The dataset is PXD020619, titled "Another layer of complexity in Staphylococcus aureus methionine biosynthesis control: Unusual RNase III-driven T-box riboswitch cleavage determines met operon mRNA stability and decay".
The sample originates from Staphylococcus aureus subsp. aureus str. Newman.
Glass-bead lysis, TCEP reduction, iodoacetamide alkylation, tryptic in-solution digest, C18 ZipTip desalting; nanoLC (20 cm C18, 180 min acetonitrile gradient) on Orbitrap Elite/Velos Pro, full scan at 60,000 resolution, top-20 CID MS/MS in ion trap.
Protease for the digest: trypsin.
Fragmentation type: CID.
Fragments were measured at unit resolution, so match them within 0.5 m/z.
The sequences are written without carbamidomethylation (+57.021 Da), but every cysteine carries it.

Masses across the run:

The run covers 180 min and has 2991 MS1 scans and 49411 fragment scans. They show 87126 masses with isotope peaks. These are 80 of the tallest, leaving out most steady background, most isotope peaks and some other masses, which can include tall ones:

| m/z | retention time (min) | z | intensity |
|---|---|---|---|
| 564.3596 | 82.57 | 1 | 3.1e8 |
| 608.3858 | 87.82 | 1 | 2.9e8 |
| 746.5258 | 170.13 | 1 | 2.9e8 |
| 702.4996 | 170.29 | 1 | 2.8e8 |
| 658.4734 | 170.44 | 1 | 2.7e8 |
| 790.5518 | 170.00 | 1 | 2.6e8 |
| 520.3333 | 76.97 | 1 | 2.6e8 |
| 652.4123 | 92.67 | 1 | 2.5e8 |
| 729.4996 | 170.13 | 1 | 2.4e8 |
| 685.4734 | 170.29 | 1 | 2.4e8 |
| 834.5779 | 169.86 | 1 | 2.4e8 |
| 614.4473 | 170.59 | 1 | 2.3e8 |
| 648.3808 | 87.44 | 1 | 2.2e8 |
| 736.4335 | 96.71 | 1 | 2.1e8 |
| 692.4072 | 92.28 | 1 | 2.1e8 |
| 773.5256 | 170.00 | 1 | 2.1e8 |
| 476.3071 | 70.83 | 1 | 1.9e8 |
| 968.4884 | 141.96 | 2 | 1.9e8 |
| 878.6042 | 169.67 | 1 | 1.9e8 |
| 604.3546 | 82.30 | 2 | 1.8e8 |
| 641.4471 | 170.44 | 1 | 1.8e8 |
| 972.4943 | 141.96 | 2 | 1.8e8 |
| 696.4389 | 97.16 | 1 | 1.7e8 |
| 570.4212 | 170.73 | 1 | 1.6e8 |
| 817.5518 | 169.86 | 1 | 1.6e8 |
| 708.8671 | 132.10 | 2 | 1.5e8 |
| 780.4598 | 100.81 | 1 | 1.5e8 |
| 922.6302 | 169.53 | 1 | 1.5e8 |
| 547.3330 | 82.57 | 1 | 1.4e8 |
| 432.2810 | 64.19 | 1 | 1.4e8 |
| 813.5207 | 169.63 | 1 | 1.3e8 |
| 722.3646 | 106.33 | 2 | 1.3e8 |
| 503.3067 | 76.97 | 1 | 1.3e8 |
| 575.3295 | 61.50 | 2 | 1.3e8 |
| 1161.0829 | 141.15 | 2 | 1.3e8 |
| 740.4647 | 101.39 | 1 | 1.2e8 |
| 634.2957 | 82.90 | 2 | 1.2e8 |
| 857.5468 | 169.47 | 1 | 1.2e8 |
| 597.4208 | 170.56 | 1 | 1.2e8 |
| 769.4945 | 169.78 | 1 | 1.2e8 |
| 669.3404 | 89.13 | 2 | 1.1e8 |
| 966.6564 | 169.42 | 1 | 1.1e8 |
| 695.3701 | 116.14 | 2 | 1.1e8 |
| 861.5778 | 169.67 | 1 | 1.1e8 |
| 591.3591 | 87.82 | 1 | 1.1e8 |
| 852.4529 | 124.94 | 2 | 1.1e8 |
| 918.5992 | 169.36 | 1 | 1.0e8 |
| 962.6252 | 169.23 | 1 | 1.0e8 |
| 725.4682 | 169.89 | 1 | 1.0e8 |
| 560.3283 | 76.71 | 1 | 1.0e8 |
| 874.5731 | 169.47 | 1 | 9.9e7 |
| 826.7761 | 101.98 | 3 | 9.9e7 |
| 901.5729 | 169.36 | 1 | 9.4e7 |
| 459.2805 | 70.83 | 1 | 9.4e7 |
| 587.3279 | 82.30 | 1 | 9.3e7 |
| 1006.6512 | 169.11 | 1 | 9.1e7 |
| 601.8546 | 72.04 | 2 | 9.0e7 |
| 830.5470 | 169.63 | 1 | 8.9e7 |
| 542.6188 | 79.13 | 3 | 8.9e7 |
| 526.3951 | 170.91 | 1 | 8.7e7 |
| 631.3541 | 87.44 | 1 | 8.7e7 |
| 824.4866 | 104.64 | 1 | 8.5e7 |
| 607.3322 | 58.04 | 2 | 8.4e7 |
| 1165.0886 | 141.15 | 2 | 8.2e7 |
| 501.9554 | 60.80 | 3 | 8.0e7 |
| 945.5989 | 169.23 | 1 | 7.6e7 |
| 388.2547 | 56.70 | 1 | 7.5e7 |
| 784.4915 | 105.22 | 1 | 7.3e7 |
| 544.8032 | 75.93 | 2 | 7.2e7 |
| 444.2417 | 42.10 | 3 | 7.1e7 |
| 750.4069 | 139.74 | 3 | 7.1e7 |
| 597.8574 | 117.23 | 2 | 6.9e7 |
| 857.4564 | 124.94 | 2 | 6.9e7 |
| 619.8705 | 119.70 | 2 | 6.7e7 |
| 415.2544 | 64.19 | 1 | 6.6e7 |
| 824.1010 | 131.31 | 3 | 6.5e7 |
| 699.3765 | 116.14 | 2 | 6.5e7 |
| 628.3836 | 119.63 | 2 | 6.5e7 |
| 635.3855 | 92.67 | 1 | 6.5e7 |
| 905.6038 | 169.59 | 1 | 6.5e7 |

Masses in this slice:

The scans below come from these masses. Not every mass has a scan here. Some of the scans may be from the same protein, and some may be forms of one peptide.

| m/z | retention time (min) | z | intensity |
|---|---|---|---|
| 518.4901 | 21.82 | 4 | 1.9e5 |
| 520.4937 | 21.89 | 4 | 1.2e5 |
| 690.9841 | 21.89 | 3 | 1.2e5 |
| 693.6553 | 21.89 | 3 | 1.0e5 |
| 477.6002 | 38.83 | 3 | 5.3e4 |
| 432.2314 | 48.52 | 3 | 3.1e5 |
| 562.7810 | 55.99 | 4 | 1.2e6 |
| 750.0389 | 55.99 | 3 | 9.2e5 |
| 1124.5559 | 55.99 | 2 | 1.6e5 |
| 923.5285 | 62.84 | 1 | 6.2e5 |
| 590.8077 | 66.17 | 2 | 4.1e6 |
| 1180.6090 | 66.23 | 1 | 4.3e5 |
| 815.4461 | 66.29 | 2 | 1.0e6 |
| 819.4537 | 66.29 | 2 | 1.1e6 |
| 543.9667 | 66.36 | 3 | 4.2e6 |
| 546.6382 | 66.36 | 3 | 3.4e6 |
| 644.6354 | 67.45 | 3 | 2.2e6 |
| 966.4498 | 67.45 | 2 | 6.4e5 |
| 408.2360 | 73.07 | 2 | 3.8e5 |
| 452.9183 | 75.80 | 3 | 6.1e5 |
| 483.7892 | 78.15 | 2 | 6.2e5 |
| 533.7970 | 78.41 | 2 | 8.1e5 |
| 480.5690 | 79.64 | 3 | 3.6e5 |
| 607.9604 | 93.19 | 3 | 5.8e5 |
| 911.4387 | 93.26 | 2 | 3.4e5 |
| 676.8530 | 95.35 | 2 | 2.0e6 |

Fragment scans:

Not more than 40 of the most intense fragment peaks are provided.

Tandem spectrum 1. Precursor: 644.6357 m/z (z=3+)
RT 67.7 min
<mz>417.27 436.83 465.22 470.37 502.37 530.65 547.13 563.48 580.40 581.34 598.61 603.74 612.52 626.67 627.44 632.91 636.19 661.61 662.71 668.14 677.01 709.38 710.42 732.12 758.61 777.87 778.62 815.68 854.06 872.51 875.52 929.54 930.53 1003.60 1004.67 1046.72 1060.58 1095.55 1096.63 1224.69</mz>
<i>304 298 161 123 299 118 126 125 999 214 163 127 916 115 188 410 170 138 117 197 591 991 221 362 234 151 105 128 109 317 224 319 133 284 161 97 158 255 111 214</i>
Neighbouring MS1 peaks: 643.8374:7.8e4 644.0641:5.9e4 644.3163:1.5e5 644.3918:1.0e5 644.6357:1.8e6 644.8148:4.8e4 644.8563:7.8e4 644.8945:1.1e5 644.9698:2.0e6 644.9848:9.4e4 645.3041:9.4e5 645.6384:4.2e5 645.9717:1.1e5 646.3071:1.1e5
Proposed peptide: KPPFPTDGYGYEYNQR
ID confidence: confident, 99%
Annotated peaks: {"417.27": "y3", "436.83": "y6 2+", "470.37": "b4", "502.37": "b9 2+", "547.13": "y8 2+", "580.40": "y4", "581.34": "y4 isotope", "612.52": "b11 2+", "632.91": "y10 2+", "677.01": "b12 2+", "709.38": "y5", "710.42": "y5 isotope", "732.12": "y12 2+", "758.61": "b13 2+", "815.68": "b14 2+", "854.06": "y14 2+", "872.51": "y6", "929.54": "y7", "930.53": "y7 isotope", "1003.60": "b9", "1004.67": "b9 isotope", "1060.58": "b10"}

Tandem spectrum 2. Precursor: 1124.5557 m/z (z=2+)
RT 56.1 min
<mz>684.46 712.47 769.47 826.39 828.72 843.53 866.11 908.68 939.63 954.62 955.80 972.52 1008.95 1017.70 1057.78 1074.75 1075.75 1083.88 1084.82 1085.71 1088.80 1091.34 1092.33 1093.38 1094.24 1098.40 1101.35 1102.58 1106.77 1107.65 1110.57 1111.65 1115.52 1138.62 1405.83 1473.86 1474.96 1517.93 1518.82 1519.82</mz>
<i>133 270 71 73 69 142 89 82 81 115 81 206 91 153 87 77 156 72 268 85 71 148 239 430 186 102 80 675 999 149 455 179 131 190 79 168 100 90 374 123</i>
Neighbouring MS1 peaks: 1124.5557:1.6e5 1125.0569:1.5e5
Proposed peptide: LTGVFGHPVSDR[Label:13C(6)15N(4)]ENSMTAGPR[Label:13C(6)15N(4)]
ID confidence: confident, 99%
Annotated peaks: {"684.46": "a7", "712.47": "b7", "826.39": "y8-NH3", "828.72": "y15-H2O 2+", "843.53": "y8", "866.11": "y16 2+", "908.68": "b9", "939.63": "y17 2+", "972.52": "y9", "1017.70": "y19 2+", "1110.57": "b11", "1111.65": "b11 isotope", "1115.52": "p-H2O 2+", "1138.62": "y10", "1405.83": "b13", "1518.82": "y14-H2O"}

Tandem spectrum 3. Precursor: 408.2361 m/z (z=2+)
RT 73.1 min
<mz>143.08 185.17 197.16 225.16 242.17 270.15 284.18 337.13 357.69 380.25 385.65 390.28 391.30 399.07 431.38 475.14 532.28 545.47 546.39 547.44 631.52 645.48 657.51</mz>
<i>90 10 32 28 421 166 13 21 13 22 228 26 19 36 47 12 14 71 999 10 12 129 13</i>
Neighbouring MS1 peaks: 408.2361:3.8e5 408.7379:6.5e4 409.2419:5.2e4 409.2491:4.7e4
Proposed peptide: LGLFEAR[Label:13C(6)15N(4)]
ID confidence: confident, 98%
Annotated peaks: {"143.08": "a2", "385.65": "y3", "431.38": "b4", "645.48": "y5"}

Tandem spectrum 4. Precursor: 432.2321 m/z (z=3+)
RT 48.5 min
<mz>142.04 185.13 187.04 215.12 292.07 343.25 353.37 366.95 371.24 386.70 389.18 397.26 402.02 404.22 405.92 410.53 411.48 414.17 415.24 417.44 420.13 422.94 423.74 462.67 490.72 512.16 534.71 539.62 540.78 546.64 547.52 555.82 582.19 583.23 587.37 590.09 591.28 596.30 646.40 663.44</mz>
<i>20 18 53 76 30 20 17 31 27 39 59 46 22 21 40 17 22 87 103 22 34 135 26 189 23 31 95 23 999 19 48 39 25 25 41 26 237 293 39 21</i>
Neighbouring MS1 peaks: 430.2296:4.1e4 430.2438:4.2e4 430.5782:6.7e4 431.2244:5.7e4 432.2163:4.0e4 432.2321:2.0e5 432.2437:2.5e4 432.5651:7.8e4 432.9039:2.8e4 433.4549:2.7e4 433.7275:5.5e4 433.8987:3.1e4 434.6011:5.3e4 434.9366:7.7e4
Relative to scan 2, this peptide measures about 953.42 Da lighter. Moved by the same mass, divided by the ion's charge: that scan's y10 to 185.13 (y1 here), y17 2+ to 462.67 (y8 2+ here), y19 2+ to 540.78 (y10 2+ here).
Proposed peptide: LTGVFGHPVSDR[Label:13C(6)15N(4)]
ID confidence: confident, 99%
Annotated peaks: {"185.13": "y1", "187.04": "a2", "215.12": "b2", "371.24": "b4", "462.67": "y8 2+", "540.78": "y10 2+", "555.82": "b11 2+", "583.23": "y5", "591.28": "y11 2+"}

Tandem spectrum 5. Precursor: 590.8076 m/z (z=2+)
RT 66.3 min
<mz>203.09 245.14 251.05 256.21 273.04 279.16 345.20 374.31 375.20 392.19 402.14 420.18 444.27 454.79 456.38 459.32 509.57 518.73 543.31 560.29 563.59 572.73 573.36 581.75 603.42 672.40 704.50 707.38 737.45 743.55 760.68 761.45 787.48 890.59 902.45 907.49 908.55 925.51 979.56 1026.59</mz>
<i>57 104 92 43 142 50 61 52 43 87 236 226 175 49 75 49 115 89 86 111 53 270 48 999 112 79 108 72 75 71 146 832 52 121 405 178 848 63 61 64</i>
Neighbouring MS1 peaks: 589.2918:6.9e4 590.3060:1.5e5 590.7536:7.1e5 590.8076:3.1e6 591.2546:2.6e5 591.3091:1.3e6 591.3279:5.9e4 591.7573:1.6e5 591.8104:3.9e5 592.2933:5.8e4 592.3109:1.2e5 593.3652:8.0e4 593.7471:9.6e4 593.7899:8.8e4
Proposed peptide: GSGAFGTFTVTK[Label:13C(6)15N(2)]
ID confidence: confident, 99%
Annotated peaks: {"245.14": "a4", "256.21": "y2", "273.04": "b4", "392.19": "a5", "402.14": "b5-H2O", "420.18": "b5", "454.79": "y8 2+", "456.38": "y4", "459.32": "b6-H2O", "518.73": "y10 2+", "560.29": "b7-H2O", "581.75": "p-H2O 2+", "603.42": "y5", "704.50": "y6", "707.38": "b8-H2O", "743.55": "y7-H2O", "761.45": "y7", "890.59": "y8-H2O", "907.49": "b10-H2O", "908.55": "y8", "925.51": "b10", "979.56": "y9", "1026.59": "b11"}

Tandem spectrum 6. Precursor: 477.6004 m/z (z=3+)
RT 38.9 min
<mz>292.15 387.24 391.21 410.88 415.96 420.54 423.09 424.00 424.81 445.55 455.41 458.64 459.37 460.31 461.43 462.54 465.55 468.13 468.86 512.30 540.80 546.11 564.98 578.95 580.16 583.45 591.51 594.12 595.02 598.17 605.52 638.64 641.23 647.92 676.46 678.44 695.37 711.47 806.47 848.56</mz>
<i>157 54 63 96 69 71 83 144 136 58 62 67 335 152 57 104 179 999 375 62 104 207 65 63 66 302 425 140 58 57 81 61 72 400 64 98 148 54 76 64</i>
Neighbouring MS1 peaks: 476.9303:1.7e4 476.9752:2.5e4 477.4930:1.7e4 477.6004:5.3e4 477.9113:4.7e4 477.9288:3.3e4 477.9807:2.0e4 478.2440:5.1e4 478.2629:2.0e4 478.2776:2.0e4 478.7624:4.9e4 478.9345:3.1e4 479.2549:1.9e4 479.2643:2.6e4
Against scan 4, this peptide measures about 136.10 Da heavier. Recurring here: scan 4's y5, y8 2+, y10 2+ and y11 2+.
Proposed peptide: K[Label:13C(6)15N(2)]LTGVFGHPVSDR[Label:13C(6)15N(4)]
ID confidence: confident, 99%
Annotated peaks: {"292.15": "y5 2+", "387.24": "y3", "391.21": "b4-NH3", "462.54": "y8 2+", "512.30": "y9 2+", "540.80": "y10 2+", "583.45": "y5", "591.51": "y11 2+", "647.92": "y12 2+", "711.47": "b7", "848.56": "b8"}

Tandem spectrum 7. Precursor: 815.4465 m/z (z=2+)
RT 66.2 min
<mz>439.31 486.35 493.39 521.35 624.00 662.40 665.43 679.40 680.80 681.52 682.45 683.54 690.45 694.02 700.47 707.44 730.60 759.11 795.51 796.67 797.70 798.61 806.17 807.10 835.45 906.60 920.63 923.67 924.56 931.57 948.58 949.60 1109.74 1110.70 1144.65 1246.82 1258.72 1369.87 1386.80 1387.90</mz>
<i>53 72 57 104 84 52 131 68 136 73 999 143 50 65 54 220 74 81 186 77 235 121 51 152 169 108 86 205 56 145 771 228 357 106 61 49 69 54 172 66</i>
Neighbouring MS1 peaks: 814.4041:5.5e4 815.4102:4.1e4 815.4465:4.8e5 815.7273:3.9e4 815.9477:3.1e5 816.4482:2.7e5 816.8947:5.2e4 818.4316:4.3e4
Proposed peptide: LGVNHWQIPVNQPK
ID confidence: confident, 99%
Annotated peaks: {"486.35": "y4", "493.39": "a5", "521.35": "b5", "624.00": "y10 2+", "665.43": "y6-NH3", "679.40": "a6", "680.80": "y11 2+", "682.45": "y6", "683.54": "y6 isotope", "690.45": "b6-NH3", "694.02": "b12 2+", "707.44": "b6", "730.60": "y12 2+", "759.11": "y13 2+", "795.51": "y7", "796.67": "y7 isotope", "835.45": "b7", "906.60": "y8-NH3", "923.67": "y8", "924.56": "y8 isotope", "931.57": "b8-NH3", "948.58": "b8", "949.60": "b8 isotope", "1109.74": "y9", "1110.70": "y9 isotope", "1144.65": "b10", "1246.82": "y10", "1258.72": "b11", "1369.87": "b12-NH3", "1386.80": "b12", "1387.90": "b12 isotope"}

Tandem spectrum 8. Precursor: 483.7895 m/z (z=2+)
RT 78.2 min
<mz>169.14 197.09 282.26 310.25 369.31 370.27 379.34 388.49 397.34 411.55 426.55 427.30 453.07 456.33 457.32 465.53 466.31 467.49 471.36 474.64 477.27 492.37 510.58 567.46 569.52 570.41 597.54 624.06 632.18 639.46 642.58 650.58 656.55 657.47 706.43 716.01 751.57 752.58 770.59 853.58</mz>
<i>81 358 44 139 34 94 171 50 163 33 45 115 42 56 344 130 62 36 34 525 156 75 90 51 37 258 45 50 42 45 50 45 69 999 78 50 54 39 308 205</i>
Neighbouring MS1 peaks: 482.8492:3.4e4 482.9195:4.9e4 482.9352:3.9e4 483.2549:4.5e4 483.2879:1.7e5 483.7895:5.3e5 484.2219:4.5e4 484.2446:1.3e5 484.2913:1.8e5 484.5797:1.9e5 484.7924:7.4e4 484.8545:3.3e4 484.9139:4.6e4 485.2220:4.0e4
Proposed peptide: unidentified

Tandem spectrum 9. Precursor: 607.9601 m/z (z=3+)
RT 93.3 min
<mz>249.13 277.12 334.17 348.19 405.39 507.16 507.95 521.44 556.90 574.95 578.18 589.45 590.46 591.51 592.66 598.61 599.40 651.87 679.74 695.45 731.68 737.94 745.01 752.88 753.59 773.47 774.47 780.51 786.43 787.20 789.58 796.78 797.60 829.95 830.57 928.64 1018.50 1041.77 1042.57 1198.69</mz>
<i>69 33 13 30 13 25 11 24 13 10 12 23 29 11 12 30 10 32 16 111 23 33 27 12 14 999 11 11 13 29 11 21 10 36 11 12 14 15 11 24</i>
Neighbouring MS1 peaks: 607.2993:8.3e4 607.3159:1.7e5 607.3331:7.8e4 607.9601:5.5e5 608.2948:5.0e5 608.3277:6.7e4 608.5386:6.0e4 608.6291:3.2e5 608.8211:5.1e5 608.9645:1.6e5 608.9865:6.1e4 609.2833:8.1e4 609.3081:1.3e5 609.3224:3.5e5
Proposed peptide: YLGVSFHPELTDDYR[Label:13C(6)15N(4)]
ID confidence: confident, 99%
Annotated peaks: {"249.13": "a2", "277.12": "b2", "348.19": "y2", "651.87": "y10 2+", "695.45": "y11 2+", "737.94": "b13 2+", "745.01": "y12 2+", "773.47": "y13 2+", "829.95": "y14 2+", "1018.50": "y8"}

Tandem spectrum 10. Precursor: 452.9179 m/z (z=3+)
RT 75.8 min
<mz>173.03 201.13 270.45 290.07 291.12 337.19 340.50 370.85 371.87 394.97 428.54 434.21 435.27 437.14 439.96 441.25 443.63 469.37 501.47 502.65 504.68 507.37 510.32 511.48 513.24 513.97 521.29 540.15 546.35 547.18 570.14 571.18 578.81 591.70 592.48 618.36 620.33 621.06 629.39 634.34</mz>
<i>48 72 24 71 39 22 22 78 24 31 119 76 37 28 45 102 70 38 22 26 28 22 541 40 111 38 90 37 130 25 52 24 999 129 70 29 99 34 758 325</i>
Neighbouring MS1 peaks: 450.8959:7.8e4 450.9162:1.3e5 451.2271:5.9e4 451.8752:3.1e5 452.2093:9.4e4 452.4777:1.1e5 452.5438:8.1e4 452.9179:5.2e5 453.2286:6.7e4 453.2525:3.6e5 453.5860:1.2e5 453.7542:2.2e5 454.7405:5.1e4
Proposed peptide: VTDYFINHIVK[Label:13C(6)15N(2)]
ID confidence: confident, 99%
Annotated peaks: {"201.13": "b2", "439.96": "y7 2+", "521.29": "y8 2+", "578.81": "y9 2+", "618.36": "y5", "620.33": "y10-H2O 2+", "629.39": "y10 2+"}

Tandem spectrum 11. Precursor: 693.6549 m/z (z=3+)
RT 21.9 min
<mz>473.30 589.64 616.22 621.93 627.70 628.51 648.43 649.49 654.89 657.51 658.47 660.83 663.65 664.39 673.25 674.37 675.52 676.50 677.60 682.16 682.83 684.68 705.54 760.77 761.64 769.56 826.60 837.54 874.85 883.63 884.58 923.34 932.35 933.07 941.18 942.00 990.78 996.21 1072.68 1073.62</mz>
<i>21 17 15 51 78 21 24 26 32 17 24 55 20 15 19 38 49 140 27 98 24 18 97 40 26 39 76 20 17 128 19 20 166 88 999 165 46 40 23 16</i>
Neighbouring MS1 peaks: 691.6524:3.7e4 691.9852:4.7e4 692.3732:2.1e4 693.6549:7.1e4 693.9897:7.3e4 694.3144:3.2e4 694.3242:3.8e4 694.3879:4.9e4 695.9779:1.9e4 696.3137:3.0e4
Proposed peptide: VVDNNQGGGTHYYPNNHGK[Label:13C(6)15N(2)]
ID confidence: confident, 99%
Annotated peaks: {"648.43": "y11 2+", "674.37": "y6", "705.54": "y13 2+", "769.56": "y14 2+", "826.60": "y15 2+", "837.54": "y7", "883.63": "y16 2+", "932.35": "y17-H2O 2+ or y17-NH3 2+", "941.18": "y17 2+"}

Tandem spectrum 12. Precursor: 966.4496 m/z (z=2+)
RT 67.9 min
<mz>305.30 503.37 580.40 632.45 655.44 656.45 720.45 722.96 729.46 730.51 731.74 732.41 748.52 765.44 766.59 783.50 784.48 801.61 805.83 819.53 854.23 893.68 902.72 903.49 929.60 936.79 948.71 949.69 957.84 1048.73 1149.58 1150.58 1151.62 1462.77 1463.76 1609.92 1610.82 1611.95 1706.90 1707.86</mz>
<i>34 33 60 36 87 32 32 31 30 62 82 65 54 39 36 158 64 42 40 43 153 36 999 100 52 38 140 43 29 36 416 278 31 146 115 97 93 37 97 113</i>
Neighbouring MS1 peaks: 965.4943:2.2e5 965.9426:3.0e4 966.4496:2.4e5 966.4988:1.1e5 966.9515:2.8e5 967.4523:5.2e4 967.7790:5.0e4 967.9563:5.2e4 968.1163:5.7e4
Same neutral mass as scan 1, at another charge and at about the same time. Recurring here: scan 1's y4, y7, y12 2+ and y14 2+.
Proposed peptide: KPPFPTDGYGYEYNQR
ID confidence: confident, 99%
Annotated peaks: {"305.30": "b3-H2O", "580.40": "y4", "722.96": "y12-H2O 2+", "731.74": "y12 2+", "765.44": "b7-H2O", "783.50": "b7", "784.48": "b7 isotope", "854.23": "y14 2+", "893.68": "y15-H2O 2+", "902.72": "y15 2+", "929.60": "y7", "1149.58": "y9", "1150.58": "y9 isotope", "1462.77": "y12", "1463.76": "y12 isotope", "1609.92": "y13", "1610.82": "y13 isotope", "1706.90": "y14", "1707.86": "y14 isotope"}

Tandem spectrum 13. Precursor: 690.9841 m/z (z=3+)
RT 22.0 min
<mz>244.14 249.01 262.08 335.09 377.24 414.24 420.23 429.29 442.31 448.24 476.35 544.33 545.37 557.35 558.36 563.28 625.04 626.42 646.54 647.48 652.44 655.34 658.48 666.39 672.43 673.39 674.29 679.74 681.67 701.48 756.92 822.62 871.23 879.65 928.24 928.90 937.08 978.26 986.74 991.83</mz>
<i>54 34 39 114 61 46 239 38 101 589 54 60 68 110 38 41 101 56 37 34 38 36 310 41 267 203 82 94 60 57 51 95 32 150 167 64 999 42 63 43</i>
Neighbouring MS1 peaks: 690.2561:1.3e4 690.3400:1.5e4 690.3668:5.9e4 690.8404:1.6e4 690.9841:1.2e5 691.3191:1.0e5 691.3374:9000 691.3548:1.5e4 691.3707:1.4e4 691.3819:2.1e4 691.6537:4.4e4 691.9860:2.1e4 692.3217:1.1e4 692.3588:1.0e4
Compared with scan 11, the neutral mass is about 8.01 Da lighter. Shifted by that mass, divided by the ion's charge: that scan's y6 to 666.39, y13 2+ to 701.48, y15 2+ to 822.62, y16 2+ to 879.65, y17 2+ to 937.08.
Proposed peptide: VVDNNQGGGTHYYPNNHGK
ID confidence: probable, 90%
Annotated peaks: {"625.04": "y17 3+", "666.39": "y6", "701.48": "y13 2+", "822.62": "y15 2+", "879.65": "y16 2+", "928.24": "y17-H2O 2+ or y17-NH3 2+", "937.08": "y17 2+", "986.74": "y18 2+"}

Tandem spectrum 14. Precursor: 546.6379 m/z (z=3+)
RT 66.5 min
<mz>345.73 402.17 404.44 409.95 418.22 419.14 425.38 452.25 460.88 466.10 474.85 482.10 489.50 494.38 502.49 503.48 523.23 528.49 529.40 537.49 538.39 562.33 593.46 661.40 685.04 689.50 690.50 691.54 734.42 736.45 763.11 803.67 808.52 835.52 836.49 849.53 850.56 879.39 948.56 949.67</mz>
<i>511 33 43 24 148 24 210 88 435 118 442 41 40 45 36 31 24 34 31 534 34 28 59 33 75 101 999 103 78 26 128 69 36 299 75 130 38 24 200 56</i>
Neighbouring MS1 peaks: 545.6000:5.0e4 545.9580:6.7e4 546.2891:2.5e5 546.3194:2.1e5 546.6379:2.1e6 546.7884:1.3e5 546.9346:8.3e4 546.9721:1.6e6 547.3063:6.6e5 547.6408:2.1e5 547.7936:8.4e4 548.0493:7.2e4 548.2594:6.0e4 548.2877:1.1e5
Against scan 7, the neutral mass is about 8.01 Da heavier. The peaks in common include scan 7's b7 and b8. Moved by the same mass, divided by the ion's charge: scan 7's y4 to 494.38, y6 to 690.50, y7 to 803.67, y13 2+ to 763.11.
Proposed peptide: LGVNHWQIPVNQPK[Label:13C(6)15N(2)]
ID confidence: confident, 99%
Annotated peaks: {"345.73": "y6 2+", "418.22": "b7 2+", "466.10": "b8-H2O 2+ or y8 2+", "474.85": "b8 2+", "494.38": "y4", "593.46": "y5", "689.50": "b6-H2O", "690.50": "y6", "691.54": "y6 isotope", "763.11": "y13 2+", "803.67": "y7", "835.52": "b7", "836.49": "b7 isotope", "948.56": "b8", "949.67": "b8 isotope"}

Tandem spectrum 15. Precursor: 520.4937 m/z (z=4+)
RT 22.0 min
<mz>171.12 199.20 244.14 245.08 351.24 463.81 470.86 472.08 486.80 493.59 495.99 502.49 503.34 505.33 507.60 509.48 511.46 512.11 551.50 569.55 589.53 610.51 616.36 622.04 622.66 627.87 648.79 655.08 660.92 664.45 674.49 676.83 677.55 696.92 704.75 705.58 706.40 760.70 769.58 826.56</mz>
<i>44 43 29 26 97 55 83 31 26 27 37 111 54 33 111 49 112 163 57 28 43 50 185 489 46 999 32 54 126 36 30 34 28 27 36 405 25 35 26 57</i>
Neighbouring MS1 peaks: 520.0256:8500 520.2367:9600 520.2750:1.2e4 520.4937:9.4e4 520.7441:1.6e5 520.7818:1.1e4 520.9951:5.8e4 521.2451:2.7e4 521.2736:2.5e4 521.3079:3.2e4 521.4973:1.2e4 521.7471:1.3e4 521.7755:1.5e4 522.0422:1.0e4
The same neutral mass as scan 11, at another charge and at about the same time. The peaks in common include that scan's y6, y13 2+, y14 2+ and y15 2+.
Proposed peptide: VVDNNQGGGTHYYPNNHGK[Label:13C(6)15N(2)]
ID confidence: confident, 99%
Annotated peaks: {"171.12": "a2", "199.20": "b2", "470.86": "y13 3+", "507.60": "y14-H2O 3+ or y14-NH3 3+", "569.55": "y9 2+", "622.04": "b12 2+", "627.87": "y17 3+", "660.92": "y18 3+", "674.49": "y6", "676.83": "y12 2+", "705.58": "y13 2+", "769.58": "y14 2+", "826.56": "y15 2+"}

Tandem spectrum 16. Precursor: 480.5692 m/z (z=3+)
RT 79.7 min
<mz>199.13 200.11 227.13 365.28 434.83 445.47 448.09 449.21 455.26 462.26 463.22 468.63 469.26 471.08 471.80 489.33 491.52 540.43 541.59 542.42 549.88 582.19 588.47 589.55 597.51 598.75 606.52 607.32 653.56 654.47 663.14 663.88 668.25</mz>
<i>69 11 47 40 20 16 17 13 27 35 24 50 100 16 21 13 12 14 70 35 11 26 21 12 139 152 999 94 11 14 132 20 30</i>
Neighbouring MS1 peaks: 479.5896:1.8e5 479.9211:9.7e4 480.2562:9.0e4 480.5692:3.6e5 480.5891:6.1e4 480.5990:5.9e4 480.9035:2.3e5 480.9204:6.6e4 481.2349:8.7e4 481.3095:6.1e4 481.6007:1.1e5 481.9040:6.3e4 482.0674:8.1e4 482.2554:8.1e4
Proposed peptide: NEDIDEAITHFK[Label:13C(6)15N(2)]
ID confidence: confident, 99%
Annotated peaks: {"227.13": "b2-NH3", "455.26": "b4-NH3", "541.59": "y9 2+", "598.75": "y10 2+", "663.14": "y11 2+"}

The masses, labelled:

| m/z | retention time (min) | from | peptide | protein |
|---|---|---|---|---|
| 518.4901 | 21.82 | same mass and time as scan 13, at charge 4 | VVDNNQGGGTHYYPNNHGK | katA (or a close relative) |
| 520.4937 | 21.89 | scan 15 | VVDNNQGGGTHYYPNNHGK[Label:13C(6)15N(2)] | katA (or a close relative) |
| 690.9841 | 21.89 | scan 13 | VVDNNQGGGTHYYPNNHGK | katA (or a close relative) |
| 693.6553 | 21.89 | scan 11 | VVDNNQGGGTHYYPNNHGK[Label:13C(6)15N(2)] | katA (or a close relative) |
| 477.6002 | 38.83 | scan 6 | K[Label:13C(6)15N(2)]LTGVFGHPVSDR[Label:13C(6)15N(4)] | katA (or a close relative) |
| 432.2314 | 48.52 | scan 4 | LTGVFGHPVSDR[Label:13C(6)15N(4)] | katA (or a close relative) |
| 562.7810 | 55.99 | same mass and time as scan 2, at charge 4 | LTGVFGHPVSDR[Label:13C(6)15N(4)]ENSMTAGPR[Label:13C(6)15N(4)] | katA (or a close relative) |
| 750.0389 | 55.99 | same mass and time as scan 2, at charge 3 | LTGVFGHPVSDR[Label:13C(6)15N(4)]ENSMTAGPR[Label:13C(6)15N(4)] | katA (or a close relative) |
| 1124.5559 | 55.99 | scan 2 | LTGVFGHPVSDR[Label:13C(6)15N(4)]ENSMTAGPR[Label:13C(6)15N(4)] | katA (or a close relative) |
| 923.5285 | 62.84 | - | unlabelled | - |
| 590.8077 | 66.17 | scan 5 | GSGAFGTFTVTK[Label:13C(6)15N(2)] | katA (or a close relative) |
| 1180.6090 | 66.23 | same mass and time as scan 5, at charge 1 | GSGAFGTFTVTK[Label:13C(6)15N(2)] | katA (or a close relative) |
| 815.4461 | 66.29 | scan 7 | LGVNHWQIPVNQPK | katA (or a close relative) |
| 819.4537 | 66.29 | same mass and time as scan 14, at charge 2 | LGVNHWQIPVNQPK[Label:13C(6)15N(2)] | katA (or a close relative) |
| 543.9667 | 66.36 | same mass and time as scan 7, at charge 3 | LGVNHWQIPVNQPK | katA (or a close relative) |
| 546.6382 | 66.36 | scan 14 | LGVNHWQIPVNQPK[Label:13C(6)15N(2)] | katA (or a close relative) |
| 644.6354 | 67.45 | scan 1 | KPPFPTDGYGYEYNQR | katA (or a close relative) |
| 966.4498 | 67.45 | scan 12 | KPPFPTDGYGYEYNQR | katA (or a close relative) |
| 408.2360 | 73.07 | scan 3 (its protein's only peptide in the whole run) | LGLFEAR[Label:13C(6)15N(4)] | Uncharacterized protein (A0AA40MKJ4) (rests on one peptide) |
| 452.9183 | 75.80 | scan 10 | VTDYFINHIVK[Label:13C(6)15N(2)] | pdxT |
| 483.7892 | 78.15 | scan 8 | unlabelled | - |
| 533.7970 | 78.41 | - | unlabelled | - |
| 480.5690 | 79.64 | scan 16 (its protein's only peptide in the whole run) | NEDIDEAITHFK[Label:13C(6)15N(2)] | Uncharacterized protein (A0A0H3K8H8) (rests on one peptide) |
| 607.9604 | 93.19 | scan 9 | YLGVSFHPELTDDYR[Label:13C(6)15N(4)] | pdxT |
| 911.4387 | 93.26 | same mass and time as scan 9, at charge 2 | YLGVSFHPELTDDYR[Label:13C(6)15N(4)] | pdxT |
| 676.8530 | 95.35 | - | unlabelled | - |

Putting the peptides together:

- Scans 1, 2, 4, 5, 6, 7, 11, 12, 13, 14 and 15: 7 peptides of Catalase (katA, Q99UE2). These scans cover residues 7-28, 59-70, 347-360, 378-396 and 405-420 of its 505 residues. Each could also come from a close relative.
- Scans 9 and 10: 2 peptides of Pyridoxal 5'-phosphate synthase subunit PdxT (pdxT, A6QEH2). These scans cover residues 159-184 of its 186 residues.